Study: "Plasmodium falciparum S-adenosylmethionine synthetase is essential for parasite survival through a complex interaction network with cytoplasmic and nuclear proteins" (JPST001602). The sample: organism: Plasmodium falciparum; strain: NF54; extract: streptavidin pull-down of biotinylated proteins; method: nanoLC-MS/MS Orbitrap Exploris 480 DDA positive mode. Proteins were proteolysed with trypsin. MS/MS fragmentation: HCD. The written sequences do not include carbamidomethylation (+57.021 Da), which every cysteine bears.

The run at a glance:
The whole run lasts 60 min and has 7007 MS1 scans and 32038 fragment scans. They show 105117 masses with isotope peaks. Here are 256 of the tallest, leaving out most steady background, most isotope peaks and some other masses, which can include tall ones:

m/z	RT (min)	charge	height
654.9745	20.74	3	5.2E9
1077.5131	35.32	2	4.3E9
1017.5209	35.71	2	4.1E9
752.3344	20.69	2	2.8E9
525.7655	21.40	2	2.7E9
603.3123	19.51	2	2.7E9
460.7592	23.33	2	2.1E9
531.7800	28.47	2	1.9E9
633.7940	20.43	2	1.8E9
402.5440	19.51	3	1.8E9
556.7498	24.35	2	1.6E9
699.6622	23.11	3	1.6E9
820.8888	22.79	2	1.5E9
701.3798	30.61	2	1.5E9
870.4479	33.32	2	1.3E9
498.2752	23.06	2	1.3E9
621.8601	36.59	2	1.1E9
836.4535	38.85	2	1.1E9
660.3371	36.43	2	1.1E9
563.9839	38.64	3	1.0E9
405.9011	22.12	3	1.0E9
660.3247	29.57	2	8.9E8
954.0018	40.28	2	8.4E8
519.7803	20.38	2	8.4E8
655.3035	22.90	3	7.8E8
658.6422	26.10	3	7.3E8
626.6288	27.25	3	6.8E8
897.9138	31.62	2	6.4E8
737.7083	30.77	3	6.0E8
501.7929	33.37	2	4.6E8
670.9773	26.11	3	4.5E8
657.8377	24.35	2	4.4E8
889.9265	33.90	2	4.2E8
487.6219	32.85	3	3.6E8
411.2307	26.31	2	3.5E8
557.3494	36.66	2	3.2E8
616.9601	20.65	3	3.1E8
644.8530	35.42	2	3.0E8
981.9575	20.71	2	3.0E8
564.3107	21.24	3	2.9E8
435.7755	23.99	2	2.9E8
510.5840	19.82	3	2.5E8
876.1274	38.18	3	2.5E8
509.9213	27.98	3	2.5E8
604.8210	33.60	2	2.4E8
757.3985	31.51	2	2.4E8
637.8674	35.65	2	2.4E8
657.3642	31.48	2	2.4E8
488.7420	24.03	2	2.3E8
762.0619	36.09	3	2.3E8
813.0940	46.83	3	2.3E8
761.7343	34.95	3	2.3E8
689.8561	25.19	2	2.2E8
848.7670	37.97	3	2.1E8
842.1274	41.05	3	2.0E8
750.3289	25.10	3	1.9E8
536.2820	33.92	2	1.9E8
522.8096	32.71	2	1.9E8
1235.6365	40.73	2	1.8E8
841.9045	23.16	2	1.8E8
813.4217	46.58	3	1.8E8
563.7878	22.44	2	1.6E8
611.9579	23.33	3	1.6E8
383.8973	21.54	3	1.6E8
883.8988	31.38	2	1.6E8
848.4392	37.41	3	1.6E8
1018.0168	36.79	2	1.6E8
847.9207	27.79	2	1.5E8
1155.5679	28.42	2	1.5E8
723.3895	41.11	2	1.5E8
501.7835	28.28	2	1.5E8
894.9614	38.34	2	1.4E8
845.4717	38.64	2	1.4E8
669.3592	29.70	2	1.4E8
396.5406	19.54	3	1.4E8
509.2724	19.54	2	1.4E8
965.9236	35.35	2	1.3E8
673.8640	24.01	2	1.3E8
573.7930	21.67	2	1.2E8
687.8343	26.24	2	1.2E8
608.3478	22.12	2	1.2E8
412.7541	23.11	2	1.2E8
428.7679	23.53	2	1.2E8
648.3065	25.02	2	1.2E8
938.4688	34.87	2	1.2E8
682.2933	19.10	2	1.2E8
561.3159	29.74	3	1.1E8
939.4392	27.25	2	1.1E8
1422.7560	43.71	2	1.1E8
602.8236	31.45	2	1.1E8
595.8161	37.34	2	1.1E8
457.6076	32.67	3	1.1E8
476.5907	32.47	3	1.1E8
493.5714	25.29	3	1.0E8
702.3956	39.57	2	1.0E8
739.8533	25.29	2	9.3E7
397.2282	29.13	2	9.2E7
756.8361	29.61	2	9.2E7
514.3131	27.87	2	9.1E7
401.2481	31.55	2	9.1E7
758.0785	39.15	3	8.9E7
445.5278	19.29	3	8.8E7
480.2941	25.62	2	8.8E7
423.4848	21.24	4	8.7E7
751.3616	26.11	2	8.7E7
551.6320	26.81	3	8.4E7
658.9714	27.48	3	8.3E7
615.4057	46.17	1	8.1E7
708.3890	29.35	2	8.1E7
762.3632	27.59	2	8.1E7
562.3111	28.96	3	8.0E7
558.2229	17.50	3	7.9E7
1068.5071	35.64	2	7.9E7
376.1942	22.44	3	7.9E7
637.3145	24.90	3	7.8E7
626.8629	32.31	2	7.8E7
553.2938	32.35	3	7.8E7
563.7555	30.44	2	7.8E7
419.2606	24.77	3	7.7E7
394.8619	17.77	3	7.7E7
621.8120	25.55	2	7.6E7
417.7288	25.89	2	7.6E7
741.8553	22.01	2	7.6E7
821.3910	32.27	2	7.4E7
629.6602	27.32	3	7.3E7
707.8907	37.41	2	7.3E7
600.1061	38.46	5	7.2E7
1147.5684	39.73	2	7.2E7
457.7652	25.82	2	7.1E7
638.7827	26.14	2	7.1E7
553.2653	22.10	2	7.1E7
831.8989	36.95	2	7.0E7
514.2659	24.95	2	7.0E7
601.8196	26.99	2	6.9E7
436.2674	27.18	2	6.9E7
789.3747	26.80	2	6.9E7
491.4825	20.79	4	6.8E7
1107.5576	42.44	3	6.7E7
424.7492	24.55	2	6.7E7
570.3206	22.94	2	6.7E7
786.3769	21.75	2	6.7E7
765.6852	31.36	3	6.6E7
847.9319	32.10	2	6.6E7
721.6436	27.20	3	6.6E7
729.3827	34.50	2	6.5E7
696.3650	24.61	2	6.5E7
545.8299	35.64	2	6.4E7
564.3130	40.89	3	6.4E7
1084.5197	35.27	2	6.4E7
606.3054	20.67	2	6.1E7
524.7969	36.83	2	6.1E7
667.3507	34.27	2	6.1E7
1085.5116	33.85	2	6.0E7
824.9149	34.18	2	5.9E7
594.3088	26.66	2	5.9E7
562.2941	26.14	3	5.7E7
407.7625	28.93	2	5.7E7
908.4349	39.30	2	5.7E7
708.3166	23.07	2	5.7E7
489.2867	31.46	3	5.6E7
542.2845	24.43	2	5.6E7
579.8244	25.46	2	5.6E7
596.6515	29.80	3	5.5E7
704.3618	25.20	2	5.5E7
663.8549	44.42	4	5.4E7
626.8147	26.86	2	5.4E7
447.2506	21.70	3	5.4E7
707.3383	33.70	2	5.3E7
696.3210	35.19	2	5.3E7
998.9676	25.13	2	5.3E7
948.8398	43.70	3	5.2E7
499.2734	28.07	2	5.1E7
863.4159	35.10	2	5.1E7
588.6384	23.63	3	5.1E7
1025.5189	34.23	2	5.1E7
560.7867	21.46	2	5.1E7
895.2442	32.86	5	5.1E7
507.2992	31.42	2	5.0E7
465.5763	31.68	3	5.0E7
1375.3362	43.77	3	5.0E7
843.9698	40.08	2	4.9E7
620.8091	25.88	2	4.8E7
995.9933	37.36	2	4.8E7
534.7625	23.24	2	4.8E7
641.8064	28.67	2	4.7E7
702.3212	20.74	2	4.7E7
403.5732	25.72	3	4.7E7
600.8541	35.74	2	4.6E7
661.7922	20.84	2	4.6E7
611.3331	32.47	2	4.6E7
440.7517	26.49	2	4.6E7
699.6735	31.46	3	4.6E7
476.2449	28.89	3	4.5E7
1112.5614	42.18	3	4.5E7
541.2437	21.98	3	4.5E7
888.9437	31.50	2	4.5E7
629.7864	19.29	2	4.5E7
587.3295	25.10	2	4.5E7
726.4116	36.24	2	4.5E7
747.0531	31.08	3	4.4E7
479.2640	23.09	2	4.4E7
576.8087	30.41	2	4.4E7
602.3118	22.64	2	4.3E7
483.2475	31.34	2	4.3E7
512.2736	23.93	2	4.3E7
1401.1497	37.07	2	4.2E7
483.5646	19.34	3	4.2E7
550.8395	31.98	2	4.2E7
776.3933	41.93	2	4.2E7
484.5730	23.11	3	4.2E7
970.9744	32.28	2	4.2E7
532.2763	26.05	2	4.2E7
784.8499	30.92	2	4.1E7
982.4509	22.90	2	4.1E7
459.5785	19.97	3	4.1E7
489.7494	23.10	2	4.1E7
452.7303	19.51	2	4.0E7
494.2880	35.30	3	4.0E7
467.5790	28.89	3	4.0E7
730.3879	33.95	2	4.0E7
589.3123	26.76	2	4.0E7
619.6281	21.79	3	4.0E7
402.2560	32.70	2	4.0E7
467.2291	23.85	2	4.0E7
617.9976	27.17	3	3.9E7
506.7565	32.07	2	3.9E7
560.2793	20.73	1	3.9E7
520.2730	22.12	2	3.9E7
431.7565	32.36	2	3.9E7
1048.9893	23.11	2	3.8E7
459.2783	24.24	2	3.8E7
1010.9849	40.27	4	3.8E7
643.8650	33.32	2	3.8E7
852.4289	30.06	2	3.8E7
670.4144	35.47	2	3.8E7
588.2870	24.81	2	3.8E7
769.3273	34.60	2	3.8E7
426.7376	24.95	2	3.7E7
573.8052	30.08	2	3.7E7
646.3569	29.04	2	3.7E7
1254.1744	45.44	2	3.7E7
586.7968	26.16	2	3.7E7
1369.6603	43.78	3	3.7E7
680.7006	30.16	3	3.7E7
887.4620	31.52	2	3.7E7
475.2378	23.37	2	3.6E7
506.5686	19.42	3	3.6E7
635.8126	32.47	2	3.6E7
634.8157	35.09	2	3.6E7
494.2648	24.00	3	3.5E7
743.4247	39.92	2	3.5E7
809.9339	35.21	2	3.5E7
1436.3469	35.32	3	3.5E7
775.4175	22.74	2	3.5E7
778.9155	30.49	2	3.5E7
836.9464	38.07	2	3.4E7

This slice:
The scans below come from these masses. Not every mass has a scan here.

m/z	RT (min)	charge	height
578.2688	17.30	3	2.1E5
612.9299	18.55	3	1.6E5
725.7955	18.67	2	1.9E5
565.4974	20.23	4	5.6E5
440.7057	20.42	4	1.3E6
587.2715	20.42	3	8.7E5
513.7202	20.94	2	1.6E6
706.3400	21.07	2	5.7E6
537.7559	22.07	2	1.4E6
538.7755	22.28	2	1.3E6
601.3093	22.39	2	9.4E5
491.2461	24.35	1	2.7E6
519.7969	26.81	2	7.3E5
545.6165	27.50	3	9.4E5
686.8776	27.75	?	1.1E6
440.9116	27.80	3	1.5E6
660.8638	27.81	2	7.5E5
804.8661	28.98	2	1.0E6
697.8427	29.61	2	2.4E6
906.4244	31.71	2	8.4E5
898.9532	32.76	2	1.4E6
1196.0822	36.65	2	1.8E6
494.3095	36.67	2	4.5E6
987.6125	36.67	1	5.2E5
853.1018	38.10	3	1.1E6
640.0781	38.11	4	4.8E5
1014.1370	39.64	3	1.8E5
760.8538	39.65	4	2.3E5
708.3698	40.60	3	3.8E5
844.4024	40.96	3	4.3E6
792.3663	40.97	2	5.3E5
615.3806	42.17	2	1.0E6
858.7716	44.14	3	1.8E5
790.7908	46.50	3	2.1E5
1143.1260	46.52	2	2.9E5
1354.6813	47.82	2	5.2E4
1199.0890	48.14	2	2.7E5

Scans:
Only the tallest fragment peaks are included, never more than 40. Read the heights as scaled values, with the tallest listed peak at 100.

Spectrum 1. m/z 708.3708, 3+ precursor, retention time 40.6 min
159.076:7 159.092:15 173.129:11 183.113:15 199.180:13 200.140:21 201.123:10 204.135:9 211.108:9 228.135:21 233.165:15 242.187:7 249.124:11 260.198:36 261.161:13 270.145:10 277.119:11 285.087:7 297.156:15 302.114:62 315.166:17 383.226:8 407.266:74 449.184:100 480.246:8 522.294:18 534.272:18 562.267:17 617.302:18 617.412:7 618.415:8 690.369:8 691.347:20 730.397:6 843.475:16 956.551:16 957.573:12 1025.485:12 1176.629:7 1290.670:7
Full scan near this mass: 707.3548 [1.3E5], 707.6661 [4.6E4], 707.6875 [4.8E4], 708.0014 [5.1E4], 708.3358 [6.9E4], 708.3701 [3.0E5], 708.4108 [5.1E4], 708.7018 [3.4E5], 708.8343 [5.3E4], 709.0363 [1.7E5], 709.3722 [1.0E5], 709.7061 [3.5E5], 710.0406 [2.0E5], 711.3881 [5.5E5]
Peak identities:
  204.135 y2 +GK
  480.246 y4 +EF
  617.302 y5 +H
  730.397 y6 +L
  843.475 y7 +L
  956.551 y8 +I
  1176.629 y10 +GY
  1290.670 y11 +N
  228.135 b2 +LN
  315.166 b3 +S
  211.108 b2-17
  297.156 b3-18
  200.140 a2
Candidate peptides:
1) LNSLFEENGYILLHEFGK, 99%

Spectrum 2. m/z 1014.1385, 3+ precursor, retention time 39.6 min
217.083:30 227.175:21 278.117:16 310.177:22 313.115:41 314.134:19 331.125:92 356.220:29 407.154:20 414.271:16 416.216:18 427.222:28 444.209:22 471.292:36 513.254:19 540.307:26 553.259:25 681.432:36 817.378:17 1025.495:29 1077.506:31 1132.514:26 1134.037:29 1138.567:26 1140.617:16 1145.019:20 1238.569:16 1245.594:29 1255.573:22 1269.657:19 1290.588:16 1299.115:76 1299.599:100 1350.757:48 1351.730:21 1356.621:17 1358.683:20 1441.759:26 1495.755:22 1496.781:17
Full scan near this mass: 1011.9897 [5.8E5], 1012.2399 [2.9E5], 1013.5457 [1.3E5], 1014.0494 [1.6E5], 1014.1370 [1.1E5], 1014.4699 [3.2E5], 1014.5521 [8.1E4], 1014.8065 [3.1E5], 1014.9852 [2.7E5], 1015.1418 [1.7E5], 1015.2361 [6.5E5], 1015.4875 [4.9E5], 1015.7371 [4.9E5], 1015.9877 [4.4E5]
Peak identities:
  310.177 y2 +YK
  553.259 y4 +NE
  817.378 y6 +TY
  1132.514 y9 +SDI
  1245.594 y10 +I
  1358.683 y11 +L
  1495.755 y12 +H
  1077.506 y17(2+)
  1134.037 y18(2+) +I
  1255.573 y20(2+) +NE
  1299.115 y21(2+) +S
  217.083 b2 +DT
  331.125 b3 +N
  444.209 b4 +I
  1290.588 y21-17(2+)
  313.115 b3-18
  416.216 a4
  227.175 int LI
  407.154 int YNE
Candidate peptides:
1) DTNISNEINDEYHHLISDITYNEYK, 99%
Looks chimeric with: SPELIGAGDQGIM[Oxidation]FGYATDETENYMPLTHHYATLLGK (4+), giving b3 314.134, b4 427.222, b5 540.307, b11 1025.495, y10 1140.617, y12 1350.757

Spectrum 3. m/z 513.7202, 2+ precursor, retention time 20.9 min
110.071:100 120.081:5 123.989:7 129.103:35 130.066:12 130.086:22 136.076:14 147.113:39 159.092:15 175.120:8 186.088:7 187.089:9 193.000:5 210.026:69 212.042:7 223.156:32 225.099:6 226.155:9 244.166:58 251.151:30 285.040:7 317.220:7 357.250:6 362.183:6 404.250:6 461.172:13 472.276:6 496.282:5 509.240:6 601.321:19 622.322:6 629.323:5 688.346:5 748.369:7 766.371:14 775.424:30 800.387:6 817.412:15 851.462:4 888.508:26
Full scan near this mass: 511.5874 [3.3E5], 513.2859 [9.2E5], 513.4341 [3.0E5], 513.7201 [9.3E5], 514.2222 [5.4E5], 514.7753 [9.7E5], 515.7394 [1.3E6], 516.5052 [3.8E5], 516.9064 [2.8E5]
Peak identities: nothing assigned
Candidate peptides: no confident match
Part of the spectrum fits: HLEELSGIK (2+), giving y1 147.113, b2 251.151, y3 317.220, y4 404.250, b5 622.322, b7 766.371, y7 775.424, y8 888.508

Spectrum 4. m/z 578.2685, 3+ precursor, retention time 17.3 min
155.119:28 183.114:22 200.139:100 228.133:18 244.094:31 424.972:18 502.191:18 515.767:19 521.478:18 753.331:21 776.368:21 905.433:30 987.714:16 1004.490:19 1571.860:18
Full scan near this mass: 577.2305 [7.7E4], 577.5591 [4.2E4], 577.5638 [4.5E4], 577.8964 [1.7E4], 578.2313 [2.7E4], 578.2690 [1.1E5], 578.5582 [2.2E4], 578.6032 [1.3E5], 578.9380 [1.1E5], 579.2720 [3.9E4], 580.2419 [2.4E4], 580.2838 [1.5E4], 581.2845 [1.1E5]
Peak identities:
  776.368 y6
  905.433 y7 +E
  1004.490 y8 +V
  753.331 y12(2+)
  228.133 b2 +NI
  200.139 a2
  244.094 int NE
Candidate peptides:
1) NINEEEVEEEEKNK, 90%

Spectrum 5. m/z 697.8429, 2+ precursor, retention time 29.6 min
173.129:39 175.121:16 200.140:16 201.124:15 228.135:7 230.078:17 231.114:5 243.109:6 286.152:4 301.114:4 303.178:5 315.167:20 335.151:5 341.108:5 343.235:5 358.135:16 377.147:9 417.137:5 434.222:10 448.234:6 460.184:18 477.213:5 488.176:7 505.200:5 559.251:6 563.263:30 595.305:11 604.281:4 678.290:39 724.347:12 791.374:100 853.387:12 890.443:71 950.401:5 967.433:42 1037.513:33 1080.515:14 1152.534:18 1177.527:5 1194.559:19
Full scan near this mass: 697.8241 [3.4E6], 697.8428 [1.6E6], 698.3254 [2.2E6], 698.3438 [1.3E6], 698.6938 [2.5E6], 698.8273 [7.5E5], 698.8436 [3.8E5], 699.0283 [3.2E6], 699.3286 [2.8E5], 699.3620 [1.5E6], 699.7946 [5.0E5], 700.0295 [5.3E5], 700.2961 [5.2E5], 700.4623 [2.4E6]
Peak identities:
  175.121 y1 +R
  335.151 y2 +C
  448.234 y3 +I
  595.305 y4 +F
  724.347 y5 +E
  853.387 y6 +E
  967.433 y7 +N
  1080.515 y8 +I
  1194.559 y9 +N
  201.124 b2 +SI
  315.167 b3 +N
  950.401 y7-17
  1177.527 y9-17
  173.129 a2
Candidate peptides:
1) SININEEFICR, 99%
Looks chimeric with: GANDFVLDEMQR (2+), giving b3 243.109, y2 303.178, b4 358.135, y3 434.222, y4 563.263, y5 678.290, y6 791.374, y7 890.443, y8 1037.513, y9 1152.534

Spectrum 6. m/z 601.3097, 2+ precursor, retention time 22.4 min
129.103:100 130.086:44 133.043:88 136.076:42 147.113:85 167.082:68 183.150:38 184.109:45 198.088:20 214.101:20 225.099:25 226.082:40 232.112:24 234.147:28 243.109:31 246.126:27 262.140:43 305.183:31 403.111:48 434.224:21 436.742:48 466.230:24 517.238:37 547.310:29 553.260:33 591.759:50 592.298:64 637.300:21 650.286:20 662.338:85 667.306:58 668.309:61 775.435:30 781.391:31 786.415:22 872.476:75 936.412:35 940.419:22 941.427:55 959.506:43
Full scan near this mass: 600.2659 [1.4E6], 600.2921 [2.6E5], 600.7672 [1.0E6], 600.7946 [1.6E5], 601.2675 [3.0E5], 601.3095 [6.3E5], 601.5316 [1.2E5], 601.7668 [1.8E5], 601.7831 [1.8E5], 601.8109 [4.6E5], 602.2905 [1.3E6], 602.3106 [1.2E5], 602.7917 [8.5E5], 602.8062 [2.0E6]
Peak identities:
  147.113 y1 +K
  234.147 y2 +S
  305.183 y3 +A
  434.224 y4 +E
  547.310 y5 +L
  662.338 y6 +D
  872.476 y8 +PI
  436.742 y8(2+)
  959.506 y9 +S
  243.109 b2 +QN
  129.103 y1-18
  130.086 y1-17
  225.099 b2-18
  226.082 b2-17
  637.300 b6-18
  592.298 precursor-18(2+)
Candidate peptides:
1) QNSPIDLEASK, 99%
Looks chimeric with: QMCINSGFDK (2+), giving y2 262.140, y4 466.230, y5 553.260, y6 667.306, y8 940.419

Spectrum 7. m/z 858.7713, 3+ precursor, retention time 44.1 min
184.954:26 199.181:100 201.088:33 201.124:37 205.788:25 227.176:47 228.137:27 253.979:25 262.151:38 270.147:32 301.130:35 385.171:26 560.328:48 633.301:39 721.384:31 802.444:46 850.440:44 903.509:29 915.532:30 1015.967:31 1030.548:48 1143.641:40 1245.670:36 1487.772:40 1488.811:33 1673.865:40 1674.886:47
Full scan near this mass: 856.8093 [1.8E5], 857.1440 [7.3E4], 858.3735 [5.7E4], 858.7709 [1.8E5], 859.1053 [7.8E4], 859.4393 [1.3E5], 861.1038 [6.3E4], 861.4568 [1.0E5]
Peak identities:
  560.328 y4
  802.444 y6 +EI
  915.532 y7 +I
  1030.548 y8 +D
  1143.641 y9 +I
  1487.772 y12 +NET
  1673.865 y13 +W
  227.176 b2 +IL
  199.181 a2
  301.130 int WN
Candidate peptides:
1) ILDNSMNIWNETIDIEIHYIK, 90%

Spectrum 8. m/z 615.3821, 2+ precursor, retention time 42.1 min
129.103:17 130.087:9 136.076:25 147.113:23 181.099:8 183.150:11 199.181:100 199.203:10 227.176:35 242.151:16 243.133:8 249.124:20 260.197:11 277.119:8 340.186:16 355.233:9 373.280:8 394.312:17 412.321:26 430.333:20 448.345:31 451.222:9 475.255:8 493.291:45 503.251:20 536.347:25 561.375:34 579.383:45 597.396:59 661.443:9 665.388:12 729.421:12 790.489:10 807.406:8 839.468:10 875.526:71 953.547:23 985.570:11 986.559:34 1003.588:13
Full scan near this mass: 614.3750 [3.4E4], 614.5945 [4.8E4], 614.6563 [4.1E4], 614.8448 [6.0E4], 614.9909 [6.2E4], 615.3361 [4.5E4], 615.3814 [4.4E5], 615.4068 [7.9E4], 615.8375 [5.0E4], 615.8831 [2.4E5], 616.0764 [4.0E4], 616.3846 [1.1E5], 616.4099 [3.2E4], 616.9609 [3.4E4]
Peak identities:
  147.113 y1 +K
  260.197 y2 +L
  373.280 y3 +L
  536.347 y4 +Y
  665.388 y5 +E
  875.526 y7 +PL
  1003.588 y8 +Q
  227.176 b2 +II
  355.233 b3 +Q
  129.103 y1-18
  130.087 y1-17
  985.570 y8-18
  986.559 y8-17
  493.291 y8-18(2+)
  839.468 b7-18
  953.547 b8-17
  199.181 a2
  242.151 int IQ
  243.133 int LE
  340.186 int PLE
  503.251 int PLEY
  729.421 int PLEYLL
  136.076 Y immonium
Candidate peptides:
1) IIQPLEYLLK, 99%

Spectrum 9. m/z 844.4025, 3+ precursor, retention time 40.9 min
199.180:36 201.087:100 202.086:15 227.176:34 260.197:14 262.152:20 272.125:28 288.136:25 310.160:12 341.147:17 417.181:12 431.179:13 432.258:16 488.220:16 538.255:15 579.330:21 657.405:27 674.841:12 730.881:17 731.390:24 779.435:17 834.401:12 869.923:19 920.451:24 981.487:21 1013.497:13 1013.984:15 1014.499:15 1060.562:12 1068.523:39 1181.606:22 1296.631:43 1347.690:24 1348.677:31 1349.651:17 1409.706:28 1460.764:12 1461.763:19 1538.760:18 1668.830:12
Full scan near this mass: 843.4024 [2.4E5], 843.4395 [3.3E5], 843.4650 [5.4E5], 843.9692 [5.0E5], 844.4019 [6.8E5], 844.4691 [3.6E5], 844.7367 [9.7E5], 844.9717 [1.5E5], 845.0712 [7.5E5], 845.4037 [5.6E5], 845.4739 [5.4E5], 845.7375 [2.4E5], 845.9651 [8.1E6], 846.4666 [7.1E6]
Peak identities:
  538.255 y4
  779.435 y6 +LK
  981.487 y8 +SD
  1068.523 y9 +S
  1181.606 y10 +L
  1296.631 y11 +D
  1409.706 y12 +I
  1538.760 y13 +E
  834.401 y14(2+) +E
  869.923 y15(2+) +A
  920.451 y16(2+) +T
  1013.497 y17(2+) +W
  201.087 b2 +AE
  272.125 b3 +A
  341.147 b4-18
  488.220 b5-18
  288.136 int WT
  431.179 int TAEE
Candidate peptides:
1) AEASFWTAEEIDLSSDLKDFEK, 99%

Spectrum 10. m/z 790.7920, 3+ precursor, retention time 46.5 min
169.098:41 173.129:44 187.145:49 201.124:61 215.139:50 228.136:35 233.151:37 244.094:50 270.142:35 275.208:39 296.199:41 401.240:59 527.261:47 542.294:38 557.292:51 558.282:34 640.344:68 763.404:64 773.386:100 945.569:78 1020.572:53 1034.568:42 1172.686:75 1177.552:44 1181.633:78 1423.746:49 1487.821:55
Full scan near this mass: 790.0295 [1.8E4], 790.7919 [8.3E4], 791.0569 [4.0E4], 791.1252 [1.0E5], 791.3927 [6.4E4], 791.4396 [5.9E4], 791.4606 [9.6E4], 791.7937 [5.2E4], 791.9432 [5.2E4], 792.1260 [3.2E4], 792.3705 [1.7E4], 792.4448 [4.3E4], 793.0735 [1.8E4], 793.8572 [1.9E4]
Peak identities:
  275.208 y2 +KK
  945.569 y8
  1172.686 y10 +NL
  201.124 b2 +VT
  557.292 b5 +LQD
  1020.572 y18-17(2+)
  296.199 b3-18
  1181.633 b11-17
  173.129 a2
Candidate peptides:
1) VTLQDILTSNINLSEIIDLKK, 90%

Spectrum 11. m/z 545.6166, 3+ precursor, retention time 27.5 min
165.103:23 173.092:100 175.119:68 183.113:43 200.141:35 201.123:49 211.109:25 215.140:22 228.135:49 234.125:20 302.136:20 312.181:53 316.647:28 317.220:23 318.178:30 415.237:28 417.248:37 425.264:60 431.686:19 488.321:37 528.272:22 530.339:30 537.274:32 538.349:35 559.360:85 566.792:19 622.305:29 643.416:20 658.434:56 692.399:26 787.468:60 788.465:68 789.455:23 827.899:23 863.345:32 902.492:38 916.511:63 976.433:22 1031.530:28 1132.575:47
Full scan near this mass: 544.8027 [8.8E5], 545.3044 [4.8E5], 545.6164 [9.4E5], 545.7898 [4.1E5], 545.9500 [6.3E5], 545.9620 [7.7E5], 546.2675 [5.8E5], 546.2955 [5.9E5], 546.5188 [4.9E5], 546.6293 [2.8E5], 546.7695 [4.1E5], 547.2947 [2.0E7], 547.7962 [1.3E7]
Peak identities:
  175.119 y1 +R
  312.181 y2 +H
  425.264 y3 +L
  538.349 y4 +I
  902.492 y7 +NSY
  1031.530 y8 +E
  1132.575 y9 +T
  566.792 y9(2+)
  228.135 b2 +LN
  622.305 y10-17(2+)
  211.109 b2-17
  200.141 a2
Candidate peptides:
1) LNFQTENSYILHR, 99%

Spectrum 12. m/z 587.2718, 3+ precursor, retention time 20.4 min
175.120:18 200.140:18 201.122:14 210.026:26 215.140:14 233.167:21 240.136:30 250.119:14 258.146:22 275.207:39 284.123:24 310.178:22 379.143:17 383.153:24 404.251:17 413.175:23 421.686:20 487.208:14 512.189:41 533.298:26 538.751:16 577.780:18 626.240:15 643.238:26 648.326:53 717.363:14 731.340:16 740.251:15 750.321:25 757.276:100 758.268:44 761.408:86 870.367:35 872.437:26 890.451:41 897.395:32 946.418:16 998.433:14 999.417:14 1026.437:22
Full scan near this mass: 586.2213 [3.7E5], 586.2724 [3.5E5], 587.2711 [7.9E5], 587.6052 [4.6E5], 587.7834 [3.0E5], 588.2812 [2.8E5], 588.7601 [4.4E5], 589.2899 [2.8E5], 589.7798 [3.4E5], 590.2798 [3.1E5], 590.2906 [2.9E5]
Peak identities:
  275.207 y2 +KK
  404.251 y3 +E
  533.298 y4 +E
  648.326 y5 +D
  761.408 y6 +L
  890.451 y7 +E
  383.153 b3 +MNH
  512.189 b4 +E
  643.238 b5 +M
  757.276 b6 +N
  379.143 b6(2+)
  870.367 b7 +I
  999.417 b8 +E
  258.146 y4-18(2+)
  872.437 y7-18
  740.251 b6-17
  487.208 int ELDE
Candidate peptides:
1) MNHEMNIELDEEKK, 99%

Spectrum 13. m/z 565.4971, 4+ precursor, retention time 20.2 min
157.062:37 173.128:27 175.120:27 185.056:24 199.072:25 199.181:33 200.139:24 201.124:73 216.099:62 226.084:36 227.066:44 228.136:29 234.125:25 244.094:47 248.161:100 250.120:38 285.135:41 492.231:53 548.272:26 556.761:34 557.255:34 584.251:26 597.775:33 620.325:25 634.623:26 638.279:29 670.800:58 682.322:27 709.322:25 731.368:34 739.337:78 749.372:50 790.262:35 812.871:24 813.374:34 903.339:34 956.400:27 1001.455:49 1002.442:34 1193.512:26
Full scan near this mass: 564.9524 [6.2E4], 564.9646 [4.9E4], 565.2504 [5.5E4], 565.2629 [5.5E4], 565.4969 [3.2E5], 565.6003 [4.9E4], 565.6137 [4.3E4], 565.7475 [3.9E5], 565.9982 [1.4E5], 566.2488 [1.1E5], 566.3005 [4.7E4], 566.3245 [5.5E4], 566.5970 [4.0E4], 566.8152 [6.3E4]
Peak identities:
  248.161 y2 +TK
  492.231 y4 +DE
  620.325 y5 +K
  749.372 y6 +E
  1193.512 y10
  670.800 y11(2+) +F
  739.337 y12(2+) +H
  812.871 y13(2+) +F
  634.623 y15(3+) +YN
  244.094 b2 +NE
  731.368 y6-18
  226.084 b2-18
  227.066 b2-17
  216.099 a2
  285.135 int FH
  813.374 y13(2+)+i
Candidate peptides:
1) NENYNFHFSNNEEKDETK, 99%

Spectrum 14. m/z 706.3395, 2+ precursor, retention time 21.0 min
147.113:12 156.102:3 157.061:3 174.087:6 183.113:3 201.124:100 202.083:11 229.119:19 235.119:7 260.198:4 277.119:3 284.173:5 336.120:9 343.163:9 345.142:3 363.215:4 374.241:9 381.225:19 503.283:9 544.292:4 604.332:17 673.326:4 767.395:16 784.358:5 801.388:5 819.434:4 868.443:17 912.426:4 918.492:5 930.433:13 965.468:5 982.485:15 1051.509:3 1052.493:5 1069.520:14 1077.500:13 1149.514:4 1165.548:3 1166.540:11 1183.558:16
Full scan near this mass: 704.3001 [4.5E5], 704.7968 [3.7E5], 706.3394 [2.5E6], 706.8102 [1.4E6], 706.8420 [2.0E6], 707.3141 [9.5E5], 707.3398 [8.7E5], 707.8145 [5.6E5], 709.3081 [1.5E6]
Peak identities:
  147.113 y1 +K
  260.198 y2 +I
  374.241 y3 +N
  503.283 y4 +E
  604.332 y5 +T
  767.395 y6 +Y
  868.443 y7 +T
  982.485 y8 +N
  1069.520 y9 +S
  1183.558 y10 +N
  229.119 b2 +DI
  343.163 b3 +N
  965.468 y8-17
  1051.509 y9-18
  1052.493 y9-17
  1165.548 y10-18
  1166.540 y10-17
  201.124 a2
  174.087 int NS-28
  202.083 int NS
  345.142 int TEN
Candidate peptides:
1) DINSNTYTENIK, 99%
Looks chimeric with: DGYFEQEYPHK (2+), giving y2 284.173, b3 336.120, y3 381.225, y4 544.292, y6 801.388, y7 930.433, y8 1077.500

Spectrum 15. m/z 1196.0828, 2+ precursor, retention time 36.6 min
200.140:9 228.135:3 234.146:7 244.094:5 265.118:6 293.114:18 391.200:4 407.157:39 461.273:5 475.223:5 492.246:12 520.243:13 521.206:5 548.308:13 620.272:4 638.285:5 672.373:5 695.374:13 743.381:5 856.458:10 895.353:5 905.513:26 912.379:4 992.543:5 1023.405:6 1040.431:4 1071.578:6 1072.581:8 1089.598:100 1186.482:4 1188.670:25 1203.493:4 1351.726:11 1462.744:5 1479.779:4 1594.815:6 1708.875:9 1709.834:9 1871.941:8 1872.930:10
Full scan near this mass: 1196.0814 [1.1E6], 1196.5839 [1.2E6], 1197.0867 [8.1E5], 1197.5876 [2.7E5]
Peak identities:
  234.146 y2 +SK
  461.273 y4 +NI
  548.308 y5 +S
  695.374 y6 +F
  905.513 y8 +PL
  992.543 y9 +S
  1089.598 y10 +P
  1188.670 y11 +V
  1351.726 y12 +Y
  1479.779 y13 +Q
  1594.815 y14 +D
  1708.875 y15 +N
  1871.941 y16 +Y
  293.114 b2 +YE
  407.157 b3 +N
  520.243 b4 +I
  912.379 b7 +YND
  1040.431 b8 +Q
  1203.493 b9 +Y
  1071.578 y10-18
  1072.581 y10-17
  895.353 b7-17
  1023.405 b8-17
  1186.482 b9-17
  265.118 a2
  492.246 a4
  200.140 int NI-28
  228.135 int NI
  244.094 int EN
  391.200 int NIY
  672.373 int PLFSNI
  1872.930 y16+i
Candidate peptides:
1) YENIYNDQYVPSPLFSNISK, 99%

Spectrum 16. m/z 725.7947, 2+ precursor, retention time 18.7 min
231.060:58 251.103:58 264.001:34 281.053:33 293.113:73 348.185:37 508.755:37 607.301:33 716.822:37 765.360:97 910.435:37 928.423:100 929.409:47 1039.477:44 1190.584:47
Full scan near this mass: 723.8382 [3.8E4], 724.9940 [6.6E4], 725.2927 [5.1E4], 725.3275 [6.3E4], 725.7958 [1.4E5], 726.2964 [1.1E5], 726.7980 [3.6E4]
Peak identities:
  348.185 y3 +NSK
  765.360 y7
  928.423 y8 +Y
  231.060 b2 +DD
Candidate peptides:
1) DDYEYSACVNSK, 90%

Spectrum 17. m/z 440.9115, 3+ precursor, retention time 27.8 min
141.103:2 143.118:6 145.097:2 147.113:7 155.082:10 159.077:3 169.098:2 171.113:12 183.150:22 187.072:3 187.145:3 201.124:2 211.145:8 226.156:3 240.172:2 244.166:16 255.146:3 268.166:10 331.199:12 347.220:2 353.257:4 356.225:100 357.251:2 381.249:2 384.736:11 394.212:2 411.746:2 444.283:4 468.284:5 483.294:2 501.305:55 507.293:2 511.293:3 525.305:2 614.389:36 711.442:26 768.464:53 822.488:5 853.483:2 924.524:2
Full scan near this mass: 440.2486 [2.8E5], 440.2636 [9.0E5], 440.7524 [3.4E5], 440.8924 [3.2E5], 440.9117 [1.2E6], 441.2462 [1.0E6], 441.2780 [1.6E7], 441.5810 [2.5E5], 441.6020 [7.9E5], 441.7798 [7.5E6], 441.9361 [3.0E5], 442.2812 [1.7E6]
Peak identities:
  147.113 y1 +K
  853.483 y7
  924.524 y8 +A
  511.293 y9(2+) +P
  187.072 b2 +GE
  159.077 a2
Candidate peptides:
1) GEIPAEIVLHDK, 90%

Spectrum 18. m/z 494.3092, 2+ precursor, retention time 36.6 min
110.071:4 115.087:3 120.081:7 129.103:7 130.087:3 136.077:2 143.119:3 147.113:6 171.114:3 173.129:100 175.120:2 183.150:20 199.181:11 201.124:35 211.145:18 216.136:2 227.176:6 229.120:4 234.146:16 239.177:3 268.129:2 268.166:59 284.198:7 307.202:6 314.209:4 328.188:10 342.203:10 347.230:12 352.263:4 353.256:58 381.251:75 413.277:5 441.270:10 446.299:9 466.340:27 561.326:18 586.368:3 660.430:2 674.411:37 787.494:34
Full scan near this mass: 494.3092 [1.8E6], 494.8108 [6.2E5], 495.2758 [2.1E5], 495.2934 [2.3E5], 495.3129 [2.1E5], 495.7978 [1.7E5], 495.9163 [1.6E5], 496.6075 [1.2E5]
Peak identities:
  147.113 y1 +K
  234.146 y2 +S
  347.230 y3 +L
  446.299 y4 +V
  561.326 y5 +D
  674.411 y6 +L
  787.494 y7 +I
  201.124 b2 +SL
  314.209 b3 +I
  129.103 y1-18
  130.087 y1-17
  216.136 y2-18
  173.129 a2
  199.181 int LI-28
  227.176 int LI
  229.120 int LD
  328.188 int LDV
  342.203 int ILD
  441.270 int ILDV
Candidate peptides:
1) SLILDVLSK, 99%

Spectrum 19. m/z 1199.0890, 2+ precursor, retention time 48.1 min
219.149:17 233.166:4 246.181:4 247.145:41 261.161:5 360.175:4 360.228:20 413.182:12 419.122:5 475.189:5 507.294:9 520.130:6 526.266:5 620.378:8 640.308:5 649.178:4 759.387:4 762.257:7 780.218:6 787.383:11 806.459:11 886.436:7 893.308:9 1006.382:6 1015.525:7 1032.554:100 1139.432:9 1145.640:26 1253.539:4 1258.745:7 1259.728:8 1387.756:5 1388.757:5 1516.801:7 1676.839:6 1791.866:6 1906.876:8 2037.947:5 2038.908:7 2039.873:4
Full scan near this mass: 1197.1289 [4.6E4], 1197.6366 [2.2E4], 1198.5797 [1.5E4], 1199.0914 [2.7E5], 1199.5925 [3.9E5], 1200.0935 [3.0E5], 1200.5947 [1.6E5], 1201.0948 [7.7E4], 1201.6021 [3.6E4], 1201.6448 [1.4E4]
Peak identities:
  246.181 y2 +VK
  507.294 y4 +NF
  620.378 y5 +L
  806.459 y6 +W
  1032.554 y8 +PE
  1145.640 y9 +I
  1387.756 y11 +EI
  1516.801 y12 +E
  1676.839 y13 +C
  1791.866 y14 +D
  1906.876 y15 +D
  2037.947 y16 +M
  247.145 b2 +VF
  360.228 b3 +I
  1139.432 b9
  1015.525 y8-17
  219.149 a2
  233.166 int FI-28
  261.161 int FI
  413.182 int PEW
  419.122 int CEE
  475.189 int IMDD
  526.266 int IPEW
  640.308 int PEWLN
  787.383 int PEWLNF
  1388.757 y11+i
Candidate peptides:
1) VFIMDDCEEIIPEWLNFVK, 99%

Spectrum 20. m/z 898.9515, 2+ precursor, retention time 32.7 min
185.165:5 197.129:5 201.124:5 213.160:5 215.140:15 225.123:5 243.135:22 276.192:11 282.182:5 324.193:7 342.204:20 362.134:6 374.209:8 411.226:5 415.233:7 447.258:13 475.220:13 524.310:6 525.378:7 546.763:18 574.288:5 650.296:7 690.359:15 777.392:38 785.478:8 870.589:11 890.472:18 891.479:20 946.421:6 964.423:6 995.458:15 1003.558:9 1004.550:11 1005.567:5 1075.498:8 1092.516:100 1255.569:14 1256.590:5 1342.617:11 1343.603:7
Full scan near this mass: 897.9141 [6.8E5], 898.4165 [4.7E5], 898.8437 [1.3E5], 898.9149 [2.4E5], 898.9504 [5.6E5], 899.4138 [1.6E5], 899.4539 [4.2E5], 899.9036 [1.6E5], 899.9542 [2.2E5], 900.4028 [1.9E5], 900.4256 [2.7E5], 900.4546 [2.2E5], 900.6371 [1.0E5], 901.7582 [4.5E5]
Peak identities:
  650.296 y5
  995.458 y8 +PTF
  1092.516 y9 +P
  546.763 y9(2+)
  1342.617 y11 +SY
  243.135 b2 +EI
  342.204 b3 +V
  1075.498 y9-17
  225.123 b2-18
  324.193 b3-18
  524.310 b5-18
  215.140 a2
  185.165 int IV-28
  201.124 int LS
  213.160 int IV
Candidate peptides:
1) EIVLSYPPTFTNCQK, 99%

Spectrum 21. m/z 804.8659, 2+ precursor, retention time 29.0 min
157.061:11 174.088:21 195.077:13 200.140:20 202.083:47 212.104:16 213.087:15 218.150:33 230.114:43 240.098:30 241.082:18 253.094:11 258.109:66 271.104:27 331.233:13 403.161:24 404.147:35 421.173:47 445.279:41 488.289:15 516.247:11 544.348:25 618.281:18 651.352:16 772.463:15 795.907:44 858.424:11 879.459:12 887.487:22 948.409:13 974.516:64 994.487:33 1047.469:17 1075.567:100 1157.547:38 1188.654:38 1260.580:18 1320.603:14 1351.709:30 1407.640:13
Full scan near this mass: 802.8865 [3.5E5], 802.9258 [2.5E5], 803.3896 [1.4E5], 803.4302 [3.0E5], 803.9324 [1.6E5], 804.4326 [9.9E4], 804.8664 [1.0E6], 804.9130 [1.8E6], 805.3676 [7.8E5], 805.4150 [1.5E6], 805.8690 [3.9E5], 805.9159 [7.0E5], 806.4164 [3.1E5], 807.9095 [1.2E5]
Peak identities:
  488.289 y4
  651.352 y5 +Y
  879.459 y7 +DL
  994.487 y8 +D
  1157.547 y9 +Y
  1320.603 y10 +Y
  1407.640 y11 +S
  202.083 b2 +NS
  271.104 b3-18
  174.088 a2
Candidate peptides:
1) NSSYYDDLYNNLK, 99%
Looks chimeric with: QEYLTSDEVVNIAK (2+), giving y2 218.150, b2 258.109, y3 331.233, b3 421.173, y4 445.279, y5 544.348, y7 772.463, y8 887.487, y9 974.516, y10 1075.567, y11 1188.654, y12 1351.709

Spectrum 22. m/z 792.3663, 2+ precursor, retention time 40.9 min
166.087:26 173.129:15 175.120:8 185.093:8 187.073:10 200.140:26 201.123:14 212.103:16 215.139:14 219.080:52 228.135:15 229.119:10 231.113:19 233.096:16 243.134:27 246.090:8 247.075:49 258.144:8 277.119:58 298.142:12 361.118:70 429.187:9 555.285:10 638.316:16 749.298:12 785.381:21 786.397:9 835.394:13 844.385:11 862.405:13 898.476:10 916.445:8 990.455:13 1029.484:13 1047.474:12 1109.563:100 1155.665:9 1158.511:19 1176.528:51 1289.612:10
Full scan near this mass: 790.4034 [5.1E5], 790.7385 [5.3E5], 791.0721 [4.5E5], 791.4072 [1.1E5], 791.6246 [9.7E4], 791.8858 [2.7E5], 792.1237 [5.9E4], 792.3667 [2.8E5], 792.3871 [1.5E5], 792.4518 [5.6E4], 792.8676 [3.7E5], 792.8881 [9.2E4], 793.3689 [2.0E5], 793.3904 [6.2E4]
Peak identities:
  166.087 y1 +F
  1029.484 y9
  749.298 b6
  862.405 b7 +L
  990.455 b8 +Q
  1047.474 b9 +G
  1176.528 b10 +E
  1289.612 b11 +L
  277.119 y2-18
  844.385 b7-18
  1158.511 b10-18
  233.096 a2
Candidate peptides:
1) EMFFHGLQGELEF, 99%
Looks chimeric with: DMNIPNIFSFEQK (2+), giving b2 247.075, b3 361.118, y5 638.316, y6 785.381, y7 898.476, y9 1109.563

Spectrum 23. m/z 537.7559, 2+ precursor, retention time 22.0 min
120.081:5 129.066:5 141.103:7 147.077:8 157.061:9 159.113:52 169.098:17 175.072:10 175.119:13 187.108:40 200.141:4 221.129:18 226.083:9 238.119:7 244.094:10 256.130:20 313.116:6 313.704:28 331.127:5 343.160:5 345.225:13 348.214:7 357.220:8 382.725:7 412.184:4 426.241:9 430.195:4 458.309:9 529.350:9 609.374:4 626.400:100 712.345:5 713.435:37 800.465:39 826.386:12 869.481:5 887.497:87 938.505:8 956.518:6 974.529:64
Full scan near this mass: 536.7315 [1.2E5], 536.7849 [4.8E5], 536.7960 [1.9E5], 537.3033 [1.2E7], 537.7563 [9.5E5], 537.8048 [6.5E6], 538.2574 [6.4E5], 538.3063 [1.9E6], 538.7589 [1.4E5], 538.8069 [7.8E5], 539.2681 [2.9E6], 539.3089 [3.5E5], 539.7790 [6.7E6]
Peak identities:
  175.119 y1 +R
  712.345 y5
  826.386 y6 +N
  221.129 a2
  120.081 F immonium
Candidate peptides:
1) TFNYNYPR, 70%

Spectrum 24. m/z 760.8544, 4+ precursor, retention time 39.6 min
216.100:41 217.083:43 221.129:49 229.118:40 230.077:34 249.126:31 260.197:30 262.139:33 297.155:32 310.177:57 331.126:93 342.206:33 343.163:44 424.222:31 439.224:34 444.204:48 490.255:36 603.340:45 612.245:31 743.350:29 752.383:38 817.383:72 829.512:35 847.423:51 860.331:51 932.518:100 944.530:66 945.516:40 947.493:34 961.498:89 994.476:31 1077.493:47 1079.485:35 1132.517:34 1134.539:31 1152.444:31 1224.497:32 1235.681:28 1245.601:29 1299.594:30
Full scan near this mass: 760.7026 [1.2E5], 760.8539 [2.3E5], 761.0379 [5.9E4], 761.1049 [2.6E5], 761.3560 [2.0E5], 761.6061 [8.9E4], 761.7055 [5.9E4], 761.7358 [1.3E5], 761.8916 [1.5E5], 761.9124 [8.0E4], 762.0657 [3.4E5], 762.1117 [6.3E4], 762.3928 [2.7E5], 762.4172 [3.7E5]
The same neutral mass as scan 2, in a different charge state and at about the same time. Shared peaks include scan 2's b2, b3, b4, y2, y6, y9, y10 and y17(2+).
Peak identities:
  310.177 y2 +YK
  439.224 y3 +E
  817.383 y6 +TYN
  1132.517 y9 +SDI
  1245.601 y10 +I
  1077.493 y17(2+)
  217.083 b2 +DT
  331.126 b3 +N
  444.204 b4 +I
  343.163 int IND
Candidate peptides:
1) DTNISNEINDEYHHLISDITYNEYK, 90%

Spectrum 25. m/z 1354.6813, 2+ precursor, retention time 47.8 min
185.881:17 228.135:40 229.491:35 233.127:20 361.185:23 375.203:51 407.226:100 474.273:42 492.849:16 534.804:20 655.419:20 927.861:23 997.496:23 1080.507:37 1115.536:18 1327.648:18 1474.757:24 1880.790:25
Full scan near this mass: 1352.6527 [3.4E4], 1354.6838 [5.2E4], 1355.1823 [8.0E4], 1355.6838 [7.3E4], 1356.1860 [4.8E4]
Peak identities:
  407.226 y3 +PYK
  997.496 y8
  228.135 b2 +IN
  375.203 b3 +F
  474.273 b4 +V
  361.185 int NFV
Candidate peptides:
1) INFVLLEENYFDTIEFNSIPYK, 60%

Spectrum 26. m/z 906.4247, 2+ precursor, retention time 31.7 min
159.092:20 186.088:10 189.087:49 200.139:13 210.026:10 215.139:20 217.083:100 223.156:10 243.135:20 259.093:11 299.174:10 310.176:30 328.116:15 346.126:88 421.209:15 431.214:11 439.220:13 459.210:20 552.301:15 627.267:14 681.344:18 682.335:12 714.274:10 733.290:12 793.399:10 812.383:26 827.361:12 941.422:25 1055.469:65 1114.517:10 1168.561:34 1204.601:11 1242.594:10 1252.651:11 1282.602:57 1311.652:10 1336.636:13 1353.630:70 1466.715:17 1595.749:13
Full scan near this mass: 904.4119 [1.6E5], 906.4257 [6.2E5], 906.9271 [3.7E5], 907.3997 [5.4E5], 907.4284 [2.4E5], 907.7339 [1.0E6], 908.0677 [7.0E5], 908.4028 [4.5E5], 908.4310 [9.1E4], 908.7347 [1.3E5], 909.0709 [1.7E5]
Peak identities:
  310.176 y2 +YK
  439.220 y3 +E
  552.301 y4 +L
  681.344 y5 +E
  812.383 y6 +M
  941.422 y7 +E
  1055.469 y8 +N
  1168.561 y9 +L
  1282.602 y10 +N
  1353.630 y11 +A
  1466.715 y12 +L
  1595.749 y13 +E
  217.083 b2 +SE
  346.126 b3 +E
  459.210 b4 +L
  421.209 y3-18
  328.116 b3-18
  627.267 b6-17
  189.087 a2
  431.214 a4
  186.088 int AN
  215.139 int EL-28
  243.135 int EL
  259.093 int EE
Candidate peptides:
1) SEELANLNEMELEYK, 99%

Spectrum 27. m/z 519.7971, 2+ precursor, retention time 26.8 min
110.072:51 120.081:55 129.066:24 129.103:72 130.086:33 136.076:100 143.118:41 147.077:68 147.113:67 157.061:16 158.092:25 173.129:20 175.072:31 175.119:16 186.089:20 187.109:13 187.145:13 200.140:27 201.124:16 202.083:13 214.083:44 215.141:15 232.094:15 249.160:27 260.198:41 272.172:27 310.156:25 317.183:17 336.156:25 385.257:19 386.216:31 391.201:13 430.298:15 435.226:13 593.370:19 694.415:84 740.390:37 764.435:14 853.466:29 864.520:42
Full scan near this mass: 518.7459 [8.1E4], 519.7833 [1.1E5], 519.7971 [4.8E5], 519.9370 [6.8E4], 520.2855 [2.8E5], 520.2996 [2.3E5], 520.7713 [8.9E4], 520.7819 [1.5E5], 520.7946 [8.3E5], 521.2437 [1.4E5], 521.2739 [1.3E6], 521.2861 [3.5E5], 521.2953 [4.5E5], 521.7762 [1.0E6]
Peak identities:
  147.113 y1 +K
  260.198 y2 +L
  430.298 y4 +AV
  593.370 y5 +Y
  694.415 y6 +T
  864.520 y8 +GI
  175.072 b2 +SS
  232.094 b3 +G
  129.103 y1-18
  130.086 y1-17
  157.061 b2-18
  214.083 b3-18
  147.077 a2
  187.145 int IT-28
  215.141 int IT
  336.156 int TYA
  435.226 int GITY
  136.076 Y immonium
Candidate peptides:
1) SSGITYAVLK, 99%

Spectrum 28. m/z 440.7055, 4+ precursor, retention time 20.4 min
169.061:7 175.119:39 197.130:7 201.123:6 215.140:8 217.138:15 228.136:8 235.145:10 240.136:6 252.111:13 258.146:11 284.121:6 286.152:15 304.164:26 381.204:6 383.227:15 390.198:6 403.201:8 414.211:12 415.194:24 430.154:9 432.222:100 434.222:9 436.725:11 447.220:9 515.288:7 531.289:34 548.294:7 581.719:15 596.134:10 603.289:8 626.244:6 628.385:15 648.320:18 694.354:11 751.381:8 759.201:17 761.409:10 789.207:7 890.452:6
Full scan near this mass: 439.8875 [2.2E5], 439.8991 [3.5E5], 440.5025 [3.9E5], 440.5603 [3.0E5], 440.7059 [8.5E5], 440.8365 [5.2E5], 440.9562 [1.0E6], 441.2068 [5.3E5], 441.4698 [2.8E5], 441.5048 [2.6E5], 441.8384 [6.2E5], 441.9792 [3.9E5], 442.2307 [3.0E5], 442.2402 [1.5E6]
The same neutral mass as scan 12, in a different charge state and at about the same time. Recurring here: that scan's y5, y6 and y7.
Peak identities:
  648.320 y5
  761.409 y6 +L
  381.204 y6(2+)
  890.452 y7 +E
  515.288 y4-18
  258.146 y4-18(2+)
  436.725 y7-18(2+)
Candidate peptides:
1) MNHEMNIELDEEKK, 60%

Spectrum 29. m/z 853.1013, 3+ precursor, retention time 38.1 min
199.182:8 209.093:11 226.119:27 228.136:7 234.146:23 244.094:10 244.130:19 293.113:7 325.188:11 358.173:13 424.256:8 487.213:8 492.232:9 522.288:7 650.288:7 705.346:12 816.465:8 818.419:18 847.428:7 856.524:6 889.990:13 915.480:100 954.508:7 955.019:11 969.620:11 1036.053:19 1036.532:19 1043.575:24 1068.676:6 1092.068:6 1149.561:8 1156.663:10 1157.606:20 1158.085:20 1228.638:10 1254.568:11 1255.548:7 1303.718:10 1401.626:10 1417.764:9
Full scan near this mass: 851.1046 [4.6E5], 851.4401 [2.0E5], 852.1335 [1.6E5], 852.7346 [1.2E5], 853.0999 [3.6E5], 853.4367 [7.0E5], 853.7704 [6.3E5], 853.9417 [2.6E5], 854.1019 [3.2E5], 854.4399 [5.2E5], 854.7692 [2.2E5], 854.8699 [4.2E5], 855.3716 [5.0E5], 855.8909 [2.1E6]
Peak identities:
  234.146 y2 +SK
  492.232 y4 +EE
  705.346 y6 +NV
  818.419 y7 +I
  915.480 y8 +P
  1043.575 y9 +K
  522.288 y9(2+)
  1156.663 y10 +L
  1303.718 y11 +F
  1417.764 y12 +N
  816.465 y14(2+) +TL
  889.990 y15(2+) +F
  954.508 y16(2+) +E
  1036.053 y17(2+) +Y
  1157.606 y19(2+) +NE
  244.130 b2 +DK
  358.173 b3 +N
  487.213 b4 +E
  650.288 b5 +Y
  1254.568 b10
  1401.626 b11 +F
  1092.068 y18-17(2+)
  226.119 b2-18
  847.428 precursor-17(3+)
  228.136 int LN
  244.094 int NE
  293.113 int EY
  325.188 int PIN
  424.256 int PINV
Candidate peptides:
1) DKNEYEFTLNFLKPINVEESK, 99%

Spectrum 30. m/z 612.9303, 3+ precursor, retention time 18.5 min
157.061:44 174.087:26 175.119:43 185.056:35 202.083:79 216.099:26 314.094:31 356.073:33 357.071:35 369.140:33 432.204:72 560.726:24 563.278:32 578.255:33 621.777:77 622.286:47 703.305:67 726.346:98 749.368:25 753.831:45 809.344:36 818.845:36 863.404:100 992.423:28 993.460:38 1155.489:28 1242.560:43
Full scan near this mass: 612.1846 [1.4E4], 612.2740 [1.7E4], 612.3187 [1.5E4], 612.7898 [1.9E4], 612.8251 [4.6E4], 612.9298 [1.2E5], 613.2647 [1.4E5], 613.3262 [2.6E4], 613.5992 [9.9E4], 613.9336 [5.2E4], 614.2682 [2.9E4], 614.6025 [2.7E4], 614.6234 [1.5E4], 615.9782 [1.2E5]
Peak identities:
  175.119 y1 +R
  563.278 y5
  726.346 y6 +Y
  863.404 y7 +H
  432.204 y7(2+)
  1155.489 y9 +YE
  578.255 y9(2+)
  1242.560 y10 +S
  621.777 y10(2+)
  703.305 y11(2+) +Y
  753.831 y12(2+) +T
  202.083 b2 +SN
  809.344 y13-18(2+)
  185.056 b2-17
  314.094 b3-17
  174.087 a2
Candidate peptides:
1) SNETYSYEHYTGTER, 99%

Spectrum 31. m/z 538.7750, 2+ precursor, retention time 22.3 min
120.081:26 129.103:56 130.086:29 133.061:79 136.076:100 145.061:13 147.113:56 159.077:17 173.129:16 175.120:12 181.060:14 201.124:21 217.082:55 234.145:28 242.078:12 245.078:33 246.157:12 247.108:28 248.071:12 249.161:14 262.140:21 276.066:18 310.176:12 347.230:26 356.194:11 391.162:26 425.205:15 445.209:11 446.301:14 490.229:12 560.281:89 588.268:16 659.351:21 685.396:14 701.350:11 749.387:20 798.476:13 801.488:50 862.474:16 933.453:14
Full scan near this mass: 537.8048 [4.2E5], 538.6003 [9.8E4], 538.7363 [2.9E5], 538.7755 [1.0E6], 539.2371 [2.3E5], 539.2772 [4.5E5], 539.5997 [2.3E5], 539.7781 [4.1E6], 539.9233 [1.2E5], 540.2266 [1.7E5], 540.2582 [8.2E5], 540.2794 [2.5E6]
Peak identities:
  147.113 y1 +K
  234.145 y2 +S
  347.230 y3 +L
  446.301 y4 +V
  801.488 y8
  276.066 b2 +DC
  129.103 y1-18
  130.086 y1-17
  248.071 a2
  356.194 int GANI
Candidate peptides:
1) DCGANIVLSK, 99%

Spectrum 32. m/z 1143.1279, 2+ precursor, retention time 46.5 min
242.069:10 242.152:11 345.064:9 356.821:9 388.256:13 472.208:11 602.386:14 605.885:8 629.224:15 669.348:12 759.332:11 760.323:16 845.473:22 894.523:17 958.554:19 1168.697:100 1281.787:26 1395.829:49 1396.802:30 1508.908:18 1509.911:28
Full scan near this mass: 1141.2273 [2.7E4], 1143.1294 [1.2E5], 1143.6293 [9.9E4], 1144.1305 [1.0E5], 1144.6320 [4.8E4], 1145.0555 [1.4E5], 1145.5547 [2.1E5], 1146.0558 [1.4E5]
Peak identities:
  388.256 y3 +LQK
  602.386 y5 +TI
  845.473 y7 +NE
  958.554 y8 +L
  1168.697 y10 +PI
  1281.787 y11 +L
  1395.829 y12 +N
  1508.908 y13 +I
  759.332 b7-18
  760.323 b7-17
  242.152 int LQ
  1509.911 y13+i
Candidate peptides:
1) GTFNDELINLPILNETILQK, 90%

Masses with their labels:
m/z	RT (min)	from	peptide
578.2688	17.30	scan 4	NINEEEVEEEEKNK
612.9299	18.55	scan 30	SNETYSYEHYTGTER
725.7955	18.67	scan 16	DDYEYSACVNSK
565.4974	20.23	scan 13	NENYNFHFSNNEEKDETK
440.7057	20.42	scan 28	MNHEMNIELDEEKK (uncertain)
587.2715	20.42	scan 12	MNHEMNIELDEEKK
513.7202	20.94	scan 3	not assigned
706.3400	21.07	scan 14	DINSNTYTENIK
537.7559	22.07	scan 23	TFNYNYPR (uncertain)
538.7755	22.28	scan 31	DCGANIVLSK
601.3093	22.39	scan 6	QNSPIDLEASK
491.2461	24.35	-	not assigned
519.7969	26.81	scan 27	SSGITYAVLK
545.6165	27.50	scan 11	LNFQTENSYILHR
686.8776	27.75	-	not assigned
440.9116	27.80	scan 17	GEIPAEIVLHDK
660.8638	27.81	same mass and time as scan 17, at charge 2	GEIPAEIVLHDK
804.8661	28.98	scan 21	NSSYYDDLYNNLK
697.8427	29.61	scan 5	SININEEFICR
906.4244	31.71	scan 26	SEELANLNEMELEYK
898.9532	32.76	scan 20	EIVLSYPPTFTNCQK
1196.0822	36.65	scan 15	YENIYNDQYVPSPLFSNISK
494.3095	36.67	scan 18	SLILDVLSK
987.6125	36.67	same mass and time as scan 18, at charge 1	SLILDVLSK
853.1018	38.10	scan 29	DKNEYEFTLNFLKPINVEESK
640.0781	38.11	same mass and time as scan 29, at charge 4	DKNEYEFTLNFLKPINVEESK
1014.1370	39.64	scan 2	DTNISNEINDEYHHLISDITYNEYK
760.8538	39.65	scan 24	DTNISNEINDEYHHLISDITYNEYK
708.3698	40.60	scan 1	LNSLFEENGYILLHEFGK
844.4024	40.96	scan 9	AEASFWTAEEIDLSSDLKDFEK
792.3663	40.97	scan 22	EMFFHGLQGELEF
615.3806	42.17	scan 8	IIQPLEYLLK
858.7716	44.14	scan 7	ILDNSMNIWNETIDIEIHYIK
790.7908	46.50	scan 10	VTLQDILTSNINLSEIIDLKK
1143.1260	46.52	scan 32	GTFNDELINLPILNETILQK
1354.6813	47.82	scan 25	INFVLLEENYFDTIEFNSIPYK (uncertain)
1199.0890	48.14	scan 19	VFIMDDCEEIIPEWLNFVK